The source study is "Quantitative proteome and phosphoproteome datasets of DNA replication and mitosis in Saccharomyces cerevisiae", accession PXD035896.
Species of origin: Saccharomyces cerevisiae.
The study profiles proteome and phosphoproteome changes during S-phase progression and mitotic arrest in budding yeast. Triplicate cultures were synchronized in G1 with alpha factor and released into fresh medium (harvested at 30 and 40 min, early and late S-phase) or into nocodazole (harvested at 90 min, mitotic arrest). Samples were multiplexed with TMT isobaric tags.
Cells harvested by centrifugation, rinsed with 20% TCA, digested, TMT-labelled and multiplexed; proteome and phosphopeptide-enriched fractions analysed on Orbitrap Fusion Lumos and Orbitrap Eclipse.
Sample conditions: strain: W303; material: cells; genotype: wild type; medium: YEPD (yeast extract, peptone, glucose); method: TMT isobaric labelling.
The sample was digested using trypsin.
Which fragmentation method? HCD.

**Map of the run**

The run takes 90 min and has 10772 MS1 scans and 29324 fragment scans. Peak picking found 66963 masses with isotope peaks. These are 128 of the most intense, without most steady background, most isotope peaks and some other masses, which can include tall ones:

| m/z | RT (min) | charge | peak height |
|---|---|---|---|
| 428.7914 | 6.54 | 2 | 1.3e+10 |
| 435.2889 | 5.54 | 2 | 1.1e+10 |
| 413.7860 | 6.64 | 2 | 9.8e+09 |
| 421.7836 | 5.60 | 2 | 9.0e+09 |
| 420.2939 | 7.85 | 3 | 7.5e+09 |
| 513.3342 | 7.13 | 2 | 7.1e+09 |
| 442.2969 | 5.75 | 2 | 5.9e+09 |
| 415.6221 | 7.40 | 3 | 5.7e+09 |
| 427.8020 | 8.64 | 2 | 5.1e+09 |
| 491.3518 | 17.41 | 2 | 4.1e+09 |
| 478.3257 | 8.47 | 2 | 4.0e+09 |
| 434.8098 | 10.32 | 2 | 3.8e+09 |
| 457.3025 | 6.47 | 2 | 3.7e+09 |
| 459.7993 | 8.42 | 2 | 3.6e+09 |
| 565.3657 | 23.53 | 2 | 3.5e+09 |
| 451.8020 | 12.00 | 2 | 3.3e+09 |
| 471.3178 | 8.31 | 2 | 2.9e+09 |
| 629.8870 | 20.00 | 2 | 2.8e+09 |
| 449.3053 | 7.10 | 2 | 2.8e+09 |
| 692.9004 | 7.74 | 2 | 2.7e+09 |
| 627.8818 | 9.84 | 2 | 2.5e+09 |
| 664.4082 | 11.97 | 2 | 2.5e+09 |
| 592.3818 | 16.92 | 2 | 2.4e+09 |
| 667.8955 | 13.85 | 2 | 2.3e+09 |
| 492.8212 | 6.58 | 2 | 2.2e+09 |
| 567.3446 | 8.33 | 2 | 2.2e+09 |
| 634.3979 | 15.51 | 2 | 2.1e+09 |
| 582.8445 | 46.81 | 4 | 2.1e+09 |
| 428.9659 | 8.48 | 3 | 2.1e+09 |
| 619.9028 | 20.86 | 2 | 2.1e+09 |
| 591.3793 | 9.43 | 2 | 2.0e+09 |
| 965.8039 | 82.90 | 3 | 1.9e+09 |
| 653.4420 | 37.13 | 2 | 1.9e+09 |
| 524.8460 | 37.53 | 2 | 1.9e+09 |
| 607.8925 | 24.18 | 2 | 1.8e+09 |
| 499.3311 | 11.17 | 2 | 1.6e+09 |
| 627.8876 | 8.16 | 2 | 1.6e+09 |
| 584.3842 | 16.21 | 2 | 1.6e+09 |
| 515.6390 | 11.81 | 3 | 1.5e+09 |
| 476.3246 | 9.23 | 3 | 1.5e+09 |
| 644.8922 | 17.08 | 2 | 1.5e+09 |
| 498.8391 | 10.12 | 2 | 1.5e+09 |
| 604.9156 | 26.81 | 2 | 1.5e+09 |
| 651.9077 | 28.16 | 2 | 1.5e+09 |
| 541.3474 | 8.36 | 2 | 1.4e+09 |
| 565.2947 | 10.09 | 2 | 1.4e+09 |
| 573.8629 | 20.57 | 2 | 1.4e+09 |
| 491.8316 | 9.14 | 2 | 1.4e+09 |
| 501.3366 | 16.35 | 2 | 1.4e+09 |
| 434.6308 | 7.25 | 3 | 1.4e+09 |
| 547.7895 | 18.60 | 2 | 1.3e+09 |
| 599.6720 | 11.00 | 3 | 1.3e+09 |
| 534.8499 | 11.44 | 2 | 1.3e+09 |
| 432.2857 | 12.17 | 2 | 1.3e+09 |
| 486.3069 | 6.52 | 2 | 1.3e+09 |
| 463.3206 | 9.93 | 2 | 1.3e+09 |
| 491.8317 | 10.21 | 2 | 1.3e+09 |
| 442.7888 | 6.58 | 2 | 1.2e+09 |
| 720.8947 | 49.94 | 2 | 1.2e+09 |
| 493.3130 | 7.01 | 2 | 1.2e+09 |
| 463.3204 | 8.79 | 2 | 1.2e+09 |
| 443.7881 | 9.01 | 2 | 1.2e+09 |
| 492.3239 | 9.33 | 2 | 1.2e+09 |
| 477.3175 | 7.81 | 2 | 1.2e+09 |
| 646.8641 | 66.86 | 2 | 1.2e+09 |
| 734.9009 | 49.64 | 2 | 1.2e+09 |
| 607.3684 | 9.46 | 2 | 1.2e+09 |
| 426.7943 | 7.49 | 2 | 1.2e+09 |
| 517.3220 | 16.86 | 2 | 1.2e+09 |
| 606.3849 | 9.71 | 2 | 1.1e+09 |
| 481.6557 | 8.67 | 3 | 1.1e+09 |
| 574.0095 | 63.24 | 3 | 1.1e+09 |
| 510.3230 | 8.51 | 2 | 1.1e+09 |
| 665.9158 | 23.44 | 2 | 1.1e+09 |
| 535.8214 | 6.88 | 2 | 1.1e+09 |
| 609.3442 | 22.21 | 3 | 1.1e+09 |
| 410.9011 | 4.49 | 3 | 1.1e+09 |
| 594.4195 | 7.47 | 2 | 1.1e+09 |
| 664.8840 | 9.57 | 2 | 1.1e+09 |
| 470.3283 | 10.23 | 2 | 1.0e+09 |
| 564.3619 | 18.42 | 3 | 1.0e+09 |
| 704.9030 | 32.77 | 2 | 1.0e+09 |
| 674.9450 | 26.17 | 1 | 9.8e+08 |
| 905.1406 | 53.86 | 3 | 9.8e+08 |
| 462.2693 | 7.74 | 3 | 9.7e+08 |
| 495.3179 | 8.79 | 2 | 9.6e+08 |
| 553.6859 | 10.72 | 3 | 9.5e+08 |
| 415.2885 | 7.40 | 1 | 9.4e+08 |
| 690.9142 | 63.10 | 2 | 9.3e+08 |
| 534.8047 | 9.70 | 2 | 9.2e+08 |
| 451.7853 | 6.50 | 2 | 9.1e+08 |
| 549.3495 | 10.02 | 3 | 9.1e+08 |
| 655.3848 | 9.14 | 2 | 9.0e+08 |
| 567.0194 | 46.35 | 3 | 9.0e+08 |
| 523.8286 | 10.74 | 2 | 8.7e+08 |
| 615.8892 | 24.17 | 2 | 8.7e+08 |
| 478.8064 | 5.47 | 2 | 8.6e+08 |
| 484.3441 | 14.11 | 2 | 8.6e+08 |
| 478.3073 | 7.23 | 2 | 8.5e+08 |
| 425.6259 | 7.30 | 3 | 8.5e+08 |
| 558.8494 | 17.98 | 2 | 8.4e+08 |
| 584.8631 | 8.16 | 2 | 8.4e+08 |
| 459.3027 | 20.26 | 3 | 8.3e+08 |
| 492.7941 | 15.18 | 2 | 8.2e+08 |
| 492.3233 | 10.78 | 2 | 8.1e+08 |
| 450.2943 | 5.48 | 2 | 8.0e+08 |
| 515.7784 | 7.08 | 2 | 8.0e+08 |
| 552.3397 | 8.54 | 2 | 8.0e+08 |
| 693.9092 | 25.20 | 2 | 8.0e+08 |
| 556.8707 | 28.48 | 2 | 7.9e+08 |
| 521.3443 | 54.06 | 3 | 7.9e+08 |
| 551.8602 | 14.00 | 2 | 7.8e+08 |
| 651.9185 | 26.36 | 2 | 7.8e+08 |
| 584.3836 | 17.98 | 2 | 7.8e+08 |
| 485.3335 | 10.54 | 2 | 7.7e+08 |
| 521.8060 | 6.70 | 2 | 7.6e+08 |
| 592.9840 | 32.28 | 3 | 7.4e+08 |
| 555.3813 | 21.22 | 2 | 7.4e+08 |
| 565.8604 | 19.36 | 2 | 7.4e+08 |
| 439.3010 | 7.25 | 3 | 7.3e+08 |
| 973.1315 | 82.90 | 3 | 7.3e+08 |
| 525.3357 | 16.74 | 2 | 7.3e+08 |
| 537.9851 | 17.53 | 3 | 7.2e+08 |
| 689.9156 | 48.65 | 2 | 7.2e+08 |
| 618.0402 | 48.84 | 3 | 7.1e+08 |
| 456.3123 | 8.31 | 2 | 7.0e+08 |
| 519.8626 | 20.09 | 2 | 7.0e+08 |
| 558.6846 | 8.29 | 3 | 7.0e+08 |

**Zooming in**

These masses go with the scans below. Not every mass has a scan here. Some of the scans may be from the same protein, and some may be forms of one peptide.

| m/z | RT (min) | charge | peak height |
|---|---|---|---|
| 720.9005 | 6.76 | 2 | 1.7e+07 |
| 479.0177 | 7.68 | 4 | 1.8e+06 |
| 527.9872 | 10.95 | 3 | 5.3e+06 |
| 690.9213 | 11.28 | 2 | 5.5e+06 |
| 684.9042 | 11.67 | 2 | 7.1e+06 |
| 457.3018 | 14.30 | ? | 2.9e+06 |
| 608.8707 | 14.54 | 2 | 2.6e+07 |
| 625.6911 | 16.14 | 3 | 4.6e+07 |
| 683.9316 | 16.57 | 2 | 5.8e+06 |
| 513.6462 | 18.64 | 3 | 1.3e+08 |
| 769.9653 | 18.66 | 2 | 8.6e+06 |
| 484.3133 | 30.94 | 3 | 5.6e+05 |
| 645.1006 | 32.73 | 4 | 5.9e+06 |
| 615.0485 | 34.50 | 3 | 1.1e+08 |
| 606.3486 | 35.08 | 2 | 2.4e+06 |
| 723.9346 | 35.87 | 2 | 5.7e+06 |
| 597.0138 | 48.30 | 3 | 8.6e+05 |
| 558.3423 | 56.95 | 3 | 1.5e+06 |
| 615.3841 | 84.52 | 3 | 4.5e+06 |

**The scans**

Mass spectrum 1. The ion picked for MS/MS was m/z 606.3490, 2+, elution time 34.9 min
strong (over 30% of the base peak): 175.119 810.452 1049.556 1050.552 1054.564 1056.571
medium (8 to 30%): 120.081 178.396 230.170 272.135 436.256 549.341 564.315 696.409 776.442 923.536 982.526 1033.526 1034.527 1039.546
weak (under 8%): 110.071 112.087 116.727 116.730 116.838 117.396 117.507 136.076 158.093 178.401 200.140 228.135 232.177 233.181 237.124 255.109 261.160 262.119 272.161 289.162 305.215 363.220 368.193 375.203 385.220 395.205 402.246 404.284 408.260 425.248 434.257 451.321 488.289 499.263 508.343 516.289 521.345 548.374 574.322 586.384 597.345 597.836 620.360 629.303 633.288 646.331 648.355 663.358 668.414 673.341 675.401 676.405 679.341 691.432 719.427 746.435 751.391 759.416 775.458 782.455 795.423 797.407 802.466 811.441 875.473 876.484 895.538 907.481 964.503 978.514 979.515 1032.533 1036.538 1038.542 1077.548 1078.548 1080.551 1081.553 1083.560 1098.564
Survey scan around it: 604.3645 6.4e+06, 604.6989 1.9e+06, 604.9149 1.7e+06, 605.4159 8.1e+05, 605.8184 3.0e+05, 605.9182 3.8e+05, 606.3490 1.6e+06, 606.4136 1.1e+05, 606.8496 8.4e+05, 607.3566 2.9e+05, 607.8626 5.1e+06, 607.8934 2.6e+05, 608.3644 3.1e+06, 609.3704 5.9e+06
Assignments: R-NH3 immonium at 112.087 | F immonium at 120.081 | y1-NH3 at 158.093 | y1 at 175.119 | y2-NH3 at 272.135 | y2 at 289.162 | whole tag at 305.215 | LFN internal at 375.203 | y3-NH3 at 385.220 | y3 at 402.246 | a1 at 408.260 | b1 at 436.256 | LFNI internal at 488.289 | y4-NH3 at 499.263 | y4 at 516.289 | a2 at 521.345 | b2 at 549.341 | p-H2O++ at 597.345 | p-NH3++ at 597.836 | y5-NH3 at 646.331 | y5 at 663.358 | a3 at 668.414 | b3 at 696.409 | y6-NH3 at 759.416 | y6 at 776.442 | a4 at 782.455 | b4 at 810.452 | a5 at 895.538 | b5 at 923.536
Interpretation: [+304.2071]-MLFNINR (confident, 99%)

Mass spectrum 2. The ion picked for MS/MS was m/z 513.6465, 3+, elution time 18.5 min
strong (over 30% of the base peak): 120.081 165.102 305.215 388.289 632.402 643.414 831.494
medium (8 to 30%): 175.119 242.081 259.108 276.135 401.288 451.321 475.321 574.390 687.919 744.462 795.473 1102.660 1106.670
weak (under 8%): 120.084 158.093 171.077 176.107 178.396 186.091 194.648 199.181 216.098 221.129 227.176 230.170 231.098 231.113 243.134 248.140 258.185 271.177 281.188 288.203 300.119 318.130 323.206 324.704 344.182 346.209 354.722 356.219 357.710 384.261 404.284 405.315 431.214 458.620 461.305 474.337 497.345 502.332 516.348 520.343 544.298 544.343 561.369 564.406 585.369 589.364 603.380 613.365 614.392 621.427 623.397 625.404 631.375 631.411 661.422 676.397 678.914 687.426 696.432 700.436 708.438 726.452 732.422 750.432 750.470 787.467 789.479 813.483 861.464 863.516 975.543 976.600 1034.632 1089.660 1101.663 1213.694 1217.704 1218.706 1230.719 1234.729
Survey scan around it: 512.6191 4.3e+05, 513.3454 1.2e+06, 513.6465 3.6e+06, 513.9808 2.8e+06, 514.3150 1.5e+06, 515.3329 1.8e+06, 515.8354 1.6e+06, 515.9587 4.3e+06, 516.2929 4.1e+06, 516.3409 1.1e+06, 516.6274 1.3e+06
Assignments: F immonium at 120.081 | y1-NH3 at 158.093 | y1 at 175.119 | LL-CO internal at 199.181 | LL internal at 227.176 | TE internal at 231.098 | EL internal at 243.134 | a2 at 248.140 | b2-NH3 at 259.108 | y2-NH3 at 271.177 | b2 at 276.135 | y2 at 288.203 | STE-H2O internal at 300.119 | whole tag at 305.215 | STE internal at 318.130 | TEL internal at 344.182 | b3-NH3++ at 346.209 | b3++ at 354.722 | ELL internal at 356.219 | y3-NH3 at 384.261 | y3 at 401.288 | STEL internal at 431.214 | y4-NH3 at 497.345 | K[+304.2071]S-H2O internal at 502.332 | K[+304.2071]S internal at 520.343 | QK[+304.2071] internal at 561.369 | y8-H2O++ at 623.397 | y5-H2O at 625.404 | y8++ at 632.402 | y5 at 643.414 | y9-H2O++ at 687.426 | y9-NH3++ at 687.919 | y9++ at 696.432 | b3 at 708.438 | y6-H2O at 726.452 | y6 at 744.462 | K[+304.2071]STE internal at 750.432 | b4 at 795.473 | y7-H2O at 813.483 | y7 at 831.494
Interpretation: FQK[+304.2071]STELLIR (confident, 99%)

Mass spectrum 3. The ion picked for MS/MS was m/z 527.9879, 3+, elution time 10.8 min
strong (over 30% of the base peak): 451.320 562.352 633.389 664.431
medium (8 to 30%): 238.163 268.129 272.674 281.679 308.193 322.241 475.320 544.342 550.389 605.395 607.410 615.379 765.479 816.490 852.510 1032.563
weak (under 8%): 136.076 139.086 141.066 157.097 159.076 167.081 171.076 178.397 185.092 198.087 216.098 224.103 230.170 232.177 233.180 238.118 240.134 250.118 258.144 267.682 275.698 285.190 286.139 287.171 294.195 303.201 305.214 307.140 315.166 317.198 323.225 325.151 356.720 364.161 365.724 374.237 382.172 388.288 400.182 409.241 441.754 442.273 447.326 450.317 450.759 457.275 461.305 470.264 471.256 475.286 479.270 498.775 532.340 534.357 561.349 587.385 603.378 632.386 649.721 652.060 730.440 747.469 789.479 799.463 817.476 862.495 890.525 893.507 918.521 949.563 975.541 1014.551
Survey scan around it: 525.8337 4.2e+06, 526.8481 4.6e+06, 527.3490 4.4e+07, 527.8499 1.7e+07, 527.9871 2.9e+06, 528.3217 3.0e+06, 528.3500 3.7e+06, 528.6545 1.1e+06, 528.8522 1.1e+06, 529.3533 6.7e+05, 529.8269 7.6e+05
Assignments: SA-H2O internal at 141.066 | GV internal at 157.097 | SA internal at 159.076 | PS-H2O internal at 167.081 | PS internal at 185.092 | TGG-H2O internal at 198.087 | TGG internal at 216.098 | b1++ at 238.163 | PST-H2O internal at 268.129 | b2-H2O++ at 272.674 | y2++ at 275.698 | b2++ at 281.679 | PST internal at 286.139 | whole tag at 305.214 | b3-H2O++ at 308.193 | TGGV internal at 315.166 | b3++ at 317.198 | b4-H2O++ at 356.720 | b4++ at 365.724 | y5-H2O++ at 374.237 | PSTGG internal at 400.182 | b5++ at 409.241 | a1 at 447.326 | b6-H2O++ at 450.759 | y1 at 451.320 | y7++ at 475.286 | b1 at 475.320 | b7-H2O++ at 479.270 | a2 at 534.357 | b2-H2O at 544.342 | y2 at 550.389 | b2 at 562.352 | a3 at 605.395 | y3 at 607.410 | b3-H2O at 615.379 | b3 at 633.389 | y4 at 664.431 | b4 at 730.440 | y5-H2O at 747.469 | y5 at 765.479 | a5 at 789.479 | b5-H2O at 799.463 | b5 at 817.476 | y6 at 852.510 | a6 at 890.525 | b6 at 918.521 | y7 at 949.563 | b7 at 975.541 | b8-H2O at 1014.551 | b8 at 1032.563
Interpretation: [+304.2071]-K[+42.0106]SAPSTGGVK[+304.2071] (probable, 90%)

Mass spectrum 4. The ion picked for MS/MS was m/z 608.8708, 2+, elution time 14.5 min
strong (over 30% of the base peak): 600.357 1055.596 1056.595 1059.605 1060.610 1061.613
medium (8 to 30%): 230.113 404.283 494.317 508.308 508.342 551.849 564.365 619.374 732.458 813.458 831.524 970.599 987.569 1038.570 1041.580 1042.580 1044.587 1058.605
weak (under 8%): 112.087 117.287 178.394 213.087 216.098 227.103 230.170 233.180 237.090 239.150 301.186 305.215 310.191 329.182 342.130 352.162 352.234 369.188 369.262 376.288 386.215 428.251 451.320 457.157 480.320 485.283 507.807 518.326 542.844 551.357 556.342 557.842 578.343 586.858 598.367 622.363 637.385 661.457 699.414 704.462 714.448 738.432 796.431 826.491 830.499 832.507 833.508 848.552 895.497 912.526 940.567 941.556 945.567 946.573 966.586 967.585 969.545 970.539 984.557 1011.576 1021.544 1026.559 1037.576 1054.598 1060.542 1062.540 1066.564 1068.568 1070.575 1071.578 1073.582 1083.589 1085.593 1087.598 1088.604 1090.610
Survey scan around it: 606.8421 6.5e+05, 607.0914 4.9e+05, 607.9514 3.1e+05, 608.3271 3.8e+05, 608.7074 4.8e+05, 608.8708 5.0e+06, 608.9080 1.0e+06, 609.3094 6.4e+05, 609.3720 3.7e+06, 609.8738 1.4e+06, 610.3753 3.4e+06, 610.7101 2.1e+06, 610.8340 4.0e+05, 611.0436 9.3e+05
Assignments: R-NH3 immonium at 112.087 | y2-NH3 at 213.087 | y2 at 230.113 | whole tag at 305.215 | NTL internal at 329.182 | y3-NH3 at 369.188 | LVR internal at 369.262 | a1 at 376.288 | y3 at 386.215 | b1 at 404.283 | NTLV internal at 428.251 | y4 at 485.283 | b6++ at 494.317 | b2 at 518.326 | b7++ at 542.844 | y5 at 598.367 | p-NH3++ at 600.357 | b3 at 619.374 | y6 at 699.414 | a4 at 704.462 | b4-H2O at 714.448 | b4 at 732.458 | y7-NH3 at 796.431 | y7 at 813.458 | b5 at 831.524 | b6-NH3 at 970.599
Interpretation: [+304.2071]-VNTLVRPN (confident, 99%)

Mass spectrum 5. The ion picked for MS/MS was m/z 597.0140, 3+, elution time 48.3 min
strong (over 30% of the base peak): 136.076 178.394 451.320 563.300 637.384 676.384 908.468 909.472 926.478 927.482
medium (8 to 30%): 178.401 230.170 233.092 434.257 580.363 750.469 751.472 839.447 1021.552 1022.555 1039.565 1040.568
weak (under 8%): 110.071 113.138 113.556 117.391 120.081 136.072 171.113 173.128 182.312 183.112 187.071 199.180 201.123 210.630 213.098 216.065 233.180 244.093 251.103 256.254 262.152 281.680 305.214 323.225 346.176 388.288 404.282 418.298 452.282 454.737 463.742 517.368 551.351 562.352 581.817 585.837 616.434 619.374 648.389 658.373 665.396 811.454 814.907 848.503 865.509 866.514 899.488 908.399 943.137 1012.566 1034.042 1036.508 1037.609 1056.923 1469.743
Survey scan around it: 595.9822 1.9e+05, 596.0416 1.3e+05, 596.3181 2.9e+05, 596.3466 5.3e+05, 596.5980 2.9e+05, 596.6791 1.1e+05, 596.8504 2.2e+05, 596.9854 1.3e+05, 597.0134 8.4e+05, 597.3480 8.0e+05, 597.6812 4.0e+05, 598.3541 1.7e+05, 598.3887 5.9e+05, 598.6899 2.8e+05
Assignments: Y immonium at 136.076 | IG internal at 171.113 | SI-CO internal at 173.128 | SI-H2O internal at 183.112 | GE internal at 187.071 | SI internal at 201.123 | YS-H2O internal at 233.092 | YS internal at 251.103 | y2-H2O++ at 281.680 | whole tag at 305.214 | b1 at 434.257 | y1 at 451.320 | y2-H2O at 562.352 | b2 at 563.300 | y2 at 580.363 | y3-H2O at 619.374 | y3 at 637.384 | a3 at 648.389 | b3-H2O at 658.373 | b3 at 676.384 | y4 at 750.469 | a4 at 811.454 | b4 at 839.447 | b5-H2O at 908.468 | b5-H2O 13C at 909.472 | b5 at 926.478 | b5 13C at 927.482 | b6-H2O at 1021.552 | b6 at 1039.565 | b6 13C at 1040.568
Interpretation: [+304.2071]-EELYSIIGEK[+304.2071] (confident, 99%)

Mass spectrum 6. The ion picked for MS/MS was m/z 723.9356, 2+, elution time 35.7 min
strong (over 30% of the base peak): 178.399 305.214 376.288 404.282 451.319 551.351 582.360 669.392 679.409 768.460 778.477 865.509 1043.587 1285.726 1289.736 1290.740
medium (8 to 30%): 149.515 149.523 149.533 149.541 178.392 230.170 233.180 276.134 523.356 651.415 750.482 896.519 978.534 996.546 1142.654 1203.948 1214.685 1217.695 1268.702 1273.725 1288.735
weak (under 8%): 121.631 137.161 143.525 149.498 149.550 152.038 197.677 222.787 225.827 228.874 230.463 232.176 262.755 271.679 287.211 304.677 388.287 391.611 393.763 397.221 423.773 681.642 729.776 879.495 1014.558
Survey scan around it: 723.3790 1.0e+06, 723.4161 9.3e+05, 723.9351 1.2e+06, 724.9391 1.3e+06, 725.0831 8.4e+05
Assignments: FQ internal at 276.134 | whole tag at 305.214 | a1 at 376.288 | b1 at 404.282 | y1 at 451.319 | a2 at 523.356 | b2 at 551.351 | y2 at 582.360 | a3 at 651.415 | y3 at 669.392 | b3 at 679.409 | a4 at 750.482 | y4 at 768.460 | b4 at 778.477 | b5 at 865.509 | y5-NH3 at 879.495 | y5 at 896.519 | b6-H2O at 978.534 | b6 at 996.546 | y6 at 1043.587
Interpretation: [+304.2071]-VFQVSMK[+304.2071] (confident, 99%)

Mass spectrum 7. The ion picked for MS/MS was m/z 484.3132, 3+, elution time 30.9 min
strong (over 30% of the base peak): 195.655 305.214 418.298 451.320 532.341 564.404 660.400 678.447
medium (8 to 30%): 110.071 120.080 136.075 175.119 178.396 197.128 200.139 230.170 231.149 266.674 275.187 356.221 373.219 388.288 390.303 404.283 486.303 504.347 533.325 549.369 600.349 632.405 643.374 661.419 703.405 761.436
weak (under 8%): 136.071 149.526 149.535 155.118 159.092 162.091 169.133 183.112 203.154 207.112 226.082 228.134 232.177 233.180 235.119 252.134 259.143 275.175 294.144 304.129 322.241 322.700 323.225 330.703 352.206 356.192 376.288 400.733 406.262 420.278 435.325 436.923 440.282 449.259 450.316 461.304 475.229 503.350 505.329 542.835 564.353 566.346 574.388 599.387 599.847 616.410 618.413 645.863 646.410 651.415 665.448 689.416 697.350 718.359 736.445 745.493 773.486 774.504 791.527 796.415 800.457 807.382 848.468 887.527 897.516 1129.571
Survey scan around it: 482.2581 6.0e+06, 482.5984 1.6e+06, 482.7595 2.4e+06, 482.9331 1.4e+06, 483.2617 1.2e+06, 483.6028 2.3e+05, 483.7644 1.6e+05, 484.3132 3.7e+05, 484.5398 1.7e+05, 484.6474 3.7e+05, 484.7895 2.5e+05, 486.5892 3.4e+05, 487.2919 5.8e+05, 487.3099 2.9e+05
Assignments: IN-CO internal at 200.139 | IN internal at 228.134 | whole tag at 305.214 | NQI internal at 356.192 | a1 at 390.303 | b1 at 418.298 | y1 at 451.320 | a2 at 504.347 | b2 at 532.341 | y2 at 564.404 | a3 at 632.405 | b3-NH3 at 643.374 | b3 at 660.400 | y3-NH3 at 661.419 | y3 at 678.447 | a4 at 745.493 | b4 at 773.486 | y4-NH3 at 774.504 | y4 at 791.527 | b5 at 887.527
Interpretation: [+304.2071]-INQINLK[+304.2071] (confident, 99%)

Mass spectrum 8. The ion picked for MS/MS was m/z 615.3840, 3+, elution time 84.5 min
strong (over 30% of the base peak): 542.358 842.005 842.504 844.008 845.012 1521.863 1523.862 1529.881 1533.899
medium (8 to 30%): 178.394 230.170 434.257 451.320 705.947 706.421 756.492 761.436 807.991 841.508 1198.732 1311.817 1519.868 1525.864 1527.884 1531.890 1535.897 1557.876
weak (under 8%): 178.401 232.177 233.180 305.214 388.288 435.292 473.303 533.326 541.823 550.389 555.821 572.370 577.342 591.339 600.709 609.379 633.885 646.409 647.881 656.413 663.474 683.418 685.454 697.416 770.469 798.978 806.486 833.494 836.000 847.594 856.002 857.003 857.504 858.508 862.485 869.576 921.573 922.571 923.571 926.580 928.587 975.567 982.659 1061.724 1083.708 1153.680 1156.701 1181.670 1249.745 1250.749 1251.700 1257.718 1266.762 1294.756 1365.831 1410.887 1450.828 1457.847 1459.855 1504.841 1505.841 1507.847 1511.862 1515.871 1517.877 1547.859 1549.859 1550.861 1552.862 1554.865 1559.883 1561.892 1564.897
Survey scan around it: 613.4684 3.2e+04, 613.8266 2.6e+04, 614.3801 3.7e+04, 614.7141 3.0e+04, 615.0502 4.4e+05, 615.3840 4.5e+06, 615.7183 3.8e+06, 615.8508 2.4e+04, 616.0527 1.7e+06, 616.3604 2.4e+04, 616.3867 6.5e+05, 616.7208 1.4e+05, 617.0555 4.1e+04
Assignments: no ion series assigned
Interpretation: no reliable match

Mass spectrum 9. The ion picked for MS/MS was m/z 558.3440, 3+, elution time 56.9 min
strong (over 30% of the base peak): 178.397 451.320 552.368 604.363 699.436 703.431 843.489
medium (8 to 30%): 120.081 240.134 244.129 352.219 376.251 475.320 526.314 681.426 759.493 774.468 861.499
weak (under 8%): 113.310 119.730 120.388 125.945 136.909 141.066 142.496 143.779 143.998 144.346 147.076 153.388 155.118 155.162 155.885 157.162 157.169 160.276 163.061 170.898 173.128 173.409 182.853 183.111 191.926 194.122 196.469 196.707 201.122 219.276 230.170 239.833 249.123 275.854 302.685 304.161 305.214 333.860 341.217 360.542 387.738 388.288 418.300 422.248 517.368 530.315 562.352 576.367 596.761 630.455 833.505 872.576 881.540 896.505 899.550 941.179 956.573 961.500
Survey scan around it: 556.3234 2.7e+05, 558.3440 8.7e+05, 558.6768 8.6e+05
Assignments: F immonium at 120.081 | SL-CO internal at 173.128 | SL-H2O internal at 183.111 | SL internal at 201.122 | FT internal at 249.123 | whole tag at 305.214 | y3-H2O++ at 341.217 | b1 at 376.251 | y1 at 451.320 | b2 at 475.320 | y2 at 552.368 | a3 at 576.367 | b3 at 604.363 | y3-H2O at 681.426 | y3 at 699.436 | b4 at 703.431 | b5 at 774.468 | a6 at 833.505 | b6-H2O at 843.489 | b6 at 861.499 | y5-H2O at 881.540 | y5 at 899.550 | b7-H2O at 956.573
Interpretation: [+304.2071]-AVEVASLFTK[+304.2071] (confident, 99%)

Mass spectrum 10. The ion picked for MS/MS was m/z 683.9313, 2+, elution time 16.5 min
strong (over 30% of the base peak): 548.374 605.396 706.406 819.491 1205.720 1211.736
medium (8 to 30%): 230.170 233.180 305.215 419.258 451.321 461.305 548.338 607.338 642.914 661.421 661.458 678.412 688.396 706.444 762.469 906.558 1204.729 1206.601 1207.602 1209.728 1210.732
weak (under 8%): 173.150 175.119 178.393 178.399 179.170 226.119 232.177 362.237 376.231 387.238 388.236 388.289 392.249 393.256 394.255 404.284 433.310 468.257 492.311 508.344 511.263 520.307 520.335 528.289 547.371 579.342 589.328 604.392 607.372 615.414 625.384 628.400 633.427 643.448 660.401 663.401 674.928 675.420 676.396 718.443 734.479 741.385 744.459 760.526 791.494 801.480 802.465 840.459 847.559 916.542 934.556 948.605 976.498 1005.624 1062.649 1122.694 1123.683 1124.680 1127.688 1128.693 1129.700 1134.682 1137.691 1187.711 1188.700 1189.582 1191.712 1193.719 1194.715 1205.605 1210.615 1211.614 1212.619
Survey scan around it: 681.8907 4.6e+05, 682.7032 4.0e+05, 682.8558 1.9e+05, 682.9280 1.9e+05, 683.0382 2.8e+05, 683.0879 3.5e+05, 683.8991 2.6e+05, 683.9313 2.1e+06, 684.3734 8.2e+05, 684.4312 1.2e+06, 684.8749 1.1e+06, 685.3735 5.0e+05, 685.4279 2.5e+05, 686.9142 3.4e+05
Assignments: whole tag at 305.215 | b1 at 419.258 | y1-H2O at 433.310 | y1 at 451.321 | a2 at 492.311 | b2 at 520.307 | y2 at 548.374 | a3 at 579.342 | b3-H2O at 589.328 | b3 at 607.338 | y3-H2O at 643.448 | y3 at 661.458 | p-H2O++ at 674.928 | p-NH3++ at 675.420 | a4 at 678.412 | b4-H2O at 688.396 | b4 at 706.406 | y4 at 760.526 | a5 at 791.494 | b5-H2O at 801.480 | b5-NH3 at 802.465 | b5 at 819.491 | y5 at 847.559 | b6 at 916.542 | y6 at 948.605
Interpretation: [+304.2071]-NTSVLPK[+304.2071] (probable, 85%)

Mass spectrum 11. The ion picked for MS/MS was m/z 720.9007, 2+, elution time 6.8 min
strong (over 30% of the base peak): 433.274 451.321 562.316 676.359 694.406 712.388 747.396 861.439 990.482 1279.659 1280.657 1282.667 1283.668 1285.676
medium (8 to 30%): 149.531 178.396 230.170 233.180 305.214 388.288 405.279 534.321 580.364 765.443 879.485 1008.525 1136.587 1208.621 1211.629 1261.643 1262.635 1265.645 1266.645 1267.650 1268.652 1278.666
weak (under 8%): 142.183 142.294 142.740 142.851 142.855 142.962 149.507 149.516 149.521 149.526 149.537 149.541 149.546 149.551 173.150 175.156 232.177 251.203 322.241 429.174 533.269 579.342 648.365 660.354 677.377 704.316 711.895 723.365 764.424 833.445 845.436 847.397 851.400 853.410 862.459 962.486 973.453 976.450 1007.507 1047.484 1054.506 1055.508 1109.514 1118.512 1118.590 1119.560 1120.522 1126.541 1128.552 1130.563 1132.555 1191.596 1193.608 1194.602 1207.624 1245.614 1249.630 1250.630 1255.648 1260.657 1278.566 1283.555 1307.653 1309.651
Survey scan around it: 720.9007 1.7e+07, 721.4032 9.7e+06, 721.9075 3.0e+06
Assignments: whole tag at 305.214 | a1 at 405.279 | ENAN internal at 429.174 | b1 at 433.274 | y1 at 451.321 | a2 at 534.321 | b2 at 562.316 | y2 at 580.364 | a3 at 648.365 | b3 at 676.359 | y3-NH3 at 677.377 | y3 at 694.406 | p-H2O++ at 711.895 | p-NH3++ at 712.388 | b4 at 747.396 | y4 at 765.443 | a5 at 833.445 | b5 at 861.439 | y5-NH3 at 862.459 | y5 at 879.485 | a6 at 962.486 | b6-NH3 at 973.453 | b6 at 990.482 | y6 at 1008.525
Interpretation: [+304.2071]-QENANEK[+304.2071] (confident, 99%)

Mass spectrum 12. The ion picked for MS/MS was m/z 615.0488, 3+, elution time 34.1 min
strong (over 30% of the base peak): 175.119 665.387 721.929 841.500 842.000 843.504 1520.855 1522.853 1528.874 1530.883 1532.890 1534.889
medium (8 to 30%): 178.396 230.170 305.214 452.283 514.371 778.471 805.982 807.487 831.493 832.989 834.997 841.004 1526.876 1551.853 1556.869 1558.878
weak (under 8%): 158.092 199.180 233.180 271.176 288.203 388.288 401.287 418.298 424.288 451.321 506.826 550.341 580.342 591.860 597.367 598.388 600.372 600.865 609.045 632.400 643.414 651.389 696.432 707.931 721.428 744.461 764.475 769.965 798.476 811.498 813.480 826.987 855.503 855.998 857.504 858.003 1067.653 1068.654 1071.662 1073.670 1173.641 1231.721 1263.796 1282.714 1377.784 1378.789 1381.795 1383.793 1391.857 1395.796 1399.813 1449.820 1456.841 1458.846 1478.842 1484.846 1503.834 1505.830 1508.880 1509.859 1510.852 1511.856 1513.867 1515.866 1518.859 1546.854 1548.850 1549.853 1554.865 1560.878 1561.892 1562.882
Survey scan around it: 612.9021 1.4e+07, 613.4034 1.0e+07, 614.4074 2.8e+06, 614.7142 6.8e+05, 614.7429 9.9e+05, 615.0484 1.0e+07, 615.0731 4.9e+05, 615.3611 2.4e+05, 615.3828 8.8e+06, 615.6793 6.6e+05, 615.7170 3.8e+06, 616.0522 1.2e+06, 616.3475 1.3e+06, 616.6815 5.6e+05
Against scan 2, this peptide measures about 304.21 Da heavier. The peaks in common include scan 2's y1, y2, y3, y5, y6, y7, y8++ and y9++. Moved by the same mass, divided by the ion's charge: that scan's b2 to 580.342, b3++ to 506.826.
Assignments: y1-NH3 at 158.092 | y1 at 175.119 | y2-NH3 at 271.176 | y2 at 288.203 | whole tag at 305.214 | y3 at 401.287 | a1 at 424.288 | b1 at 452.283 | b3++ at 506.826 | y4 at 514.371 | b4++ at 550.341 | b2 at 580.342 | b5-H2O++ at 591.860 | b5++ at 600.865 | p-H2O+++ at 609.045 | y8++ at 632.400 | y5 at 643.414 | b6++ at 665.387 | y9++ at 696.432 | b7++ at 721.929 | y6 at 744.461 | b8-NH3++ at 769.965 | b8++ at 778.471 | y7-H2O at 813.480 | y7 at 831.493 | y8 at 1263.796 | y9 at 1391.857
Interpretation: [+304.2071]-FQK[+304.2071]STELLIR (confident, 99%)

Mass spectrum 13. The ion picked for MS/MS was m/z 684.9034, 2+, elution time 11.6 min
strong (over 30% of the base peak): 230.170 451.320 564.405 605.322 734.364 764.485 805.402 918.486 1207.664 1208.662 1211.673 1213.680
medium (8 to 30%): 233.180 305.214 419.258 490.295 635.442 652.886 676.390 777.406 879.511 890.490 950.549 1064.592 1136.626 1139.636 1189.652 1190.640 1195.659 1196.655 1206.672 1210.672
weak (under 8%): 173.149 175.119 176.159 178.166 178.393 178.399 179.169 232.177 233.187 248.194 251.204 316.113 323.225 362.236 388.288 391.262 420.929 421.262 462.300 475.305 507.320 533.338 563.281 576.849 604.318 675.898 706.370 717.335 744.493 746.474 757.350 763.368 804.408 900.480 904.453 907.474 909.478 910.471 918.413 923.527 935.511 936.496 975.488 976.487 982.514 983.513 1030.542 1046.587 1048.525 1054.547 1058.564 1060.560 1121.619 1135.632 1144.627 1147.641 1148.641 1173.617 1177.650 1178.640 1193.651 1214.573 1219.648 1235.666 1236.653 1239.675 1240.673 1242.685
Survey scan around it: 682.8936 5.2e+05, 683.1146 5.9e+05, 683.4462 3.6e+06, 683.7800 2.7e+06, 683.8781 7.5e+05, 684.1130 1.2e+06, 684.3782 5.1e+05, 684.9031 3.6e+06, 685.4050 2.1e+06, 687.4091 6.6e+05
Assignments: whole tag at 305.214 | ADE internal at 316.113 | a1 at 391.262 | b1 at 419.258 | y1 at 451.320 | a2 at 462.300 | b2 at 490.295 | y2 at 564.405 | b3 at 605.322 | y3 at 635.442 | p-H2O++ at 675.898 | p-NH3++ at 676.390 | a4 at 706.370 | b4-NH3 at 717.335 | b4 at 734.364 | y4-H2O at 746.474 | y4 at 764.485 | a5 at 777.406 | b5 at 805.402 | y5 at 879.511 | a6 at 890.490 | b6-H2O at 900.480 | b6 at 918.486 | y6 at 950.549
Interpretation: [+304.2071]-NADEALK[+304.2071] (confident, 99%)

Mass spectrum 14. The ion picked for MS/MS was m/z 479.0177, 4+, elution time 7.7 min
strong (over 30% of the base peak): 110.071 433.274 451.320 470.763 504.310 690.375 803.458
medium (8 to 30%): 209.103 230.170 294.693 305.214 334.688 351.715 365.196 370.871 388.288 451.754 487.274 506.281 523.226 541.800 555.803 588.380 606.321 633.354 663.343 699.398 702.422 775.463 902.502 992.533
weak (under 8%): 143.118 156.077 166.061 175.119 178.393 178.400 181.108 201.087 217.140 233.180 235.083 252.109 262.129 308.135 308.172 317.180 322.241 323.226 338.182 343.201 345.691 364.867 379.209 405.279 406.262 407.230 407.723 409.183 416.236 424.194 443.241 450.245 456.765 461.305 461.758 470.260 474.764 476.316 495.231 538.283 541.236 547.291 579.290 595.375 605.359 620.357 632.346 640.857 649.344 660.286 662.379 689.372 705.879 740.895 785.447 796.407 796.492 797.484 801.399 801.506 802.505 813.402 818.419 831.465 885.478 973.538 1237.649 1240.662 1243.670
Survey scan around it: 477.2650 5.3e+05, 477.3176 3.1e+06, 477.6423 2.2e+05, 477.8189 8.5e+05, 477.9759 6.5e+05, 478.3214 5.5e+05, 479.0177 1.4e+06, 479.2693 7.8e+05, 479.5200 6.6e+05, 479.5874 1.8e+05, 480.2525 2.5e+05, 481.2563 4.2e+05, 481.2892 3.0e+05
Assignments: H immonium at 110.071 | HA-CO internal at 181.108 | AE internal at 201.087 | HA internal at 209.103 | NH internal at 252.109 | y2++ at 294.693 | whole tag at 305.214 | GIH internal at 308.172 | y3-NH3++ at 343.201 | y3++ at 351.715 | y7+++ at 370.871 | GIHA internal at 379.209 | a1 at 405.279 | y4-H2O++ at 407.230 | y4-NH3++ at 407.723 | HAAE internal at 409.183 | y4++ at 416.236 | b1 at 433.274 | y5-NH3++ at 443.241 | y1 at 451.320 | y5++ at 451.754 | b6-H2O++ at 461.758 | b6++ at 470.763 | p-NH3++++ at 474.764 | a2 at 476.316 | y6++ at 487.274 | b2 at 504.310 | b7++ at 506.281 | b8++ at 541.800 | y7-NH3++ at 547.291 | y7++ at 555.803 | y2 at 588.380 | a3 at 605.359 | b9++ at 606.321 | y9-NH3++ at 632.346 | b3 at 633.354 | y9++ at 640.857 | a4 at 662.379 | b10++ at 663.343 | b4 at 690.375 | y3 at 702.422 | y11++ at 740.895 | a5 at 775.463 | b5-H2O at 785.447 | b5 at 803.458 | y4 at 831.465 | y5-NH3 at 885.478 | y5 at 902.502 | y6 at 973.538
Interpretation: [+304.2071]-QAEGIHAAENHK[+304.2071] (confident, 99%)

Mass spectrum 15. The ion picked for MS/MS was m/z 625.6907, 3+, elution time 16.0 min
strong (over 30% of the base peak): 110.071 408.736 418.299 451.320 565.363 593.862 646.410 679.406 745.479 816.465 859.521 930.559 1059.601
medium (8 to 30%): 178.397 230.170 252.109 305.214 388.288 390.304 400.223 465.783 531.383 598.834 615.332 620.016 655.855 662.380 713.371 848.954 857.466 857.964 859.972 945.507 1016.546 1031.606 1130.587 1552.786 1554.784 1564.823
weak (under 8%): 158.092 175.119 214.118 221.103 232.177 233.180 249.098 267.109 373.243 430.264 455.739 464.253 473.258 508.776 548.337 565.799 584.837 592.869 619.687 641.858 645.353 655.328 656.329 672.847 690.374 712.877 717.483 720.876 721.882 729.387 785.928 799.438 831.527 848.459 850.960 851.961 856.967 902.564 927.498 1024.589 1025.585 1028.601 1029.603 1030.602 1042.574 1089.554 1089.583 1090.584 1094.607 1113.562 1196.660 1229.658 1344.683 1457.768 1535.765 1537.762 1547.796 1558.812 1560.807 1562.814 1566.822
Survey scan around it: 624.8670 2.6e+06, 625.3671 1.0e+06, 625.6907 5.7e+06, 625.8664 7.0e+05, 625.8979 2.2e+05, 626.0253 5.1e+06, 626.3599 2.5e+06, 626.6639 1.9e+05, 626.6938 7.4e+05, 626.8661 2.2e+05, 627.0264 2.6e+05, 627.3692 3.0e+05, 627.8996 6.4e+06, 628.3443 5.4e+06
Assignments: H immonium at 110.071 | VN internal at 214.118 | EH-H2O internal at 249.098 | HN internal at 252.109 | EH internal at 267.109 | whole tag at 305.214 | a1 at 390.304 | y4-NH3++ at 400.223 | y4++ at 408.736 | b1 at 418.299 | y1 at 451.320 | y5-H2O++ at 464.253 | y5++ at 473.258 | y6++ at 508.776 | b2 at 531.383 | y2-NH3 at 548.337 | y2 at 565.363 | y7++ at 565.799 | b8++ at 598.834 | y8++ at 615.332 | p-H2O+++ at 619.687 | p-NH3+++ at 620.016 | b3 at 646.410 | b9++ at 655.855 | y3-NH3 at 662.380 | y9++ at 672.847 | y3 at 679.406 | b10++ at 712.877 | a4 at 717.483 | y10-NH3++ at 720.876 | y10++ at 729.387 | b4 at 745.479 | y4-NH3 at 799.438 | y4 at 816.465 | a5 at 831.527 | b5 at 859.521 | a6 at 902.564 | y5-H2O at 927.498 | b6 at 930.559 | y5 at 945.507 | y6 at 1016.546 | a7 at 1031.606 | b7-NH3 at 1042.574 | b7 at 1059.601 | y7-NH3 at 1113.562 | y7 at 1130.587 | b8 at 1196.660 | y8 at 1229.658 | y9 at 1344.683 | y10 at 1457.768
Interpretation: [+304.2071]-IIDVNAEHNNK[+304.2071] (confident, 99%)

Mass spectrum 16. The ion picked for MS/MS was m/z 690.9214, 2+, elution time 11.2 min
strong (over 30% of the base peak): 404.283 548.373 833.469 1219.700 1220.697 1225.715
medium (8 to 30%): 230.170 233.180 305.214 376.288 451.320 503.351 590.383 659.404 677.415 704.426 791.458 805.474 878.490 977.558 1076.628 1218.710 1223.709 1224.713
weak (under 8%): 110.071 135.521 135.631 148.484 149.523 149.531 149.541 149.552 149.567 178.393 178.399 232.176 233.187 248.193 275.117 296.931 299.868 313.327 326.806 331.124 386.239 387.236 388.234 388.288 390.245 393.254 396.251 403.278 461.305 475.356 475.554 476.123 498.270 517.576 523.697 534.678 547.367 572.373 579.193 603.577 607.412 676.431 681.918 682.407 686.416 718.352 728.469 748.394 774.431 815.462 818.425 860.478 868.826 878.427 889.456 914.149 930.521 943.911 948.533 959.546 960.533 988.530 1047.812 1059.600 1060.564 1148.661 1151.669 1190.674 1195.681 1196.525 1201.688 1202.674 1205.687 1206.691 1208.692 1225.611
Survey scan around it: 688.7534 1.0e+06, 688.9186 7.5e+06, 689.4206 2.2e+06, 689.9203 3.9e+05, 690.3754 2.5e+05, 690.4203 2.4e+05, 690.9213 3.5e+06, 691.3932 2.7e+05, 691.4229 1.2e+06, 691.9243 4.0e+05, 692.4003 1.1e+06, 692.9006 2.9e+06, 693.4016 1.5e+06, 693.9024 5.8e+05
Assignments: whole tag at 305.214 | SNE internal at 331.124 | a1 at 376.288 | b1 at 404.283 | y1 at 451.320 | a2 at 475.356 | b2 at 503.351 | y2 at 548.373 | b3-H2O at 572.373 | b3 at 590.383 | y3-H2O at 659.404 | a4 at 676.431 | y3 at 677.415 | p-H2O++ at 681.918 | p-NH3++ at 682.407 | b4-H2O at 686.416 | b4 at 704.426 | y4-NH3 at 774.431 | y4 at 791.458 | a5 at 805.474 | b5-H2O at 815.462 | b5 at 833.469 | y5-H2O at 860.478 | y5 at 878.490 | b6 at 930.521 | y6-H2O at 959.546 | y6-NH3 at 960.533 | y6 at 977.558
Interpretation: [+304.2071]-VVSNEPK[+304.2071] (confident, 99%)

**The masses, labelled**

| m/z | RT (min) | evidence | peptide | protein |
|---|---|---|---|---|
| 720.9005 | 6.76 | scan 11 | [+304.2071]-QENANEK[+304.2071] | YGR130C |
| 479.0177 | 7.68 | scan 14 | [+304.2071]-QAEGIHAAENHK[+304.2071] | YGR130C |
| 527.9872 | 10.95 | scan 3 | [+304.2071]-K[+42.0106]SAPSTGGVK[+304.2071] | HHT1 |
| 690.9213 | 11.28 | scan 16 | [+304.2071]-VVSNEPK[+304.2071] | YGR130C |
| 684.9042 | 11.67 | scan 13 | [+304.2071]-NADEALK[+304.2071] | YGR130C |
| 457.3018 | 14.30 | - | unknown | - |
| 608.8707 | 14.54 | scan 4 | [+304.2071]-VNTLVRPN | RPL25 |
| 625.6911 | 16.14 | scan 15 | [+304.2071]-IIDVNAEHNNK[+304.2071] | YGR130C |
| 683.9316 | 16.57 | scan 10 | [+304.2071]-NTSVLPK[+304.2071] | YGR130C |
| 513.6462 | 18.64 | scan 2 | FQK[+304.2071]STELLIR | HHT1 |
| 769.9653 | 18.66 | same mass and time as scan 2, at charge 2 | FQK[+304.2071]STELLIR | HHT1 |
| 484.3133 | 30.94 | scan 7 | [+304.2071]-INQINLK[+304.2071] | YGR130C |
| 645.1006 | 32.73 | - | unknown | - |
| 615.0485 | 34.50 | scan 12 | [+304.2071]-FQK[+304.2071]STELLIR | HHT1 |
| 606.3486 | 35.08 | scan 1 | [+304.2071]-MLFNINR | YGR130C |
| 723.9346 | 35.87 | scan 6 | [+304.2071]-VFQVSMK[+304.2071] | RPL25 |
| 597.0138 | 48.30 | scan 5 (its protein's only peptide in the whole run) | [+304.2071]-EELYSIIGEK[+304.2071] | ARF3 (rests on one peptide) |
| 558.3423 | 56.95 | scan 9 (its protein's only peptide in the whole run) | [+304.2071]-AVEVASLFTK[+304.2071] | NAT1 (rests on one peptide) |
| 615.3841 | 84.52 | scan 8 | unknown | - |

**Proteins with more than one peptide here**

- Scans 1, 7, 10, 11, 13, 14, 15 and 16: 8 peptides of Uncharacterized protein YGR130C (YGR130C, P53278). These scans cover residues 1-7, 42-48, 494-504, 572-578, 645-651, 758-764, 774-785 and 794-800 of its 816 residues.
- Scans 2, 3 and 12: 2 peptides of Histone H3 (HHT1, P61830). These scans cover residues 28-37 and 55-64 of its 136 residues.
- Scans 4 and 6: 2 peptides of Large ribosomal subunit protein uL23 (RPL25, P04456). These scans cover residues 83-89 and 110-117 of its 142 residues.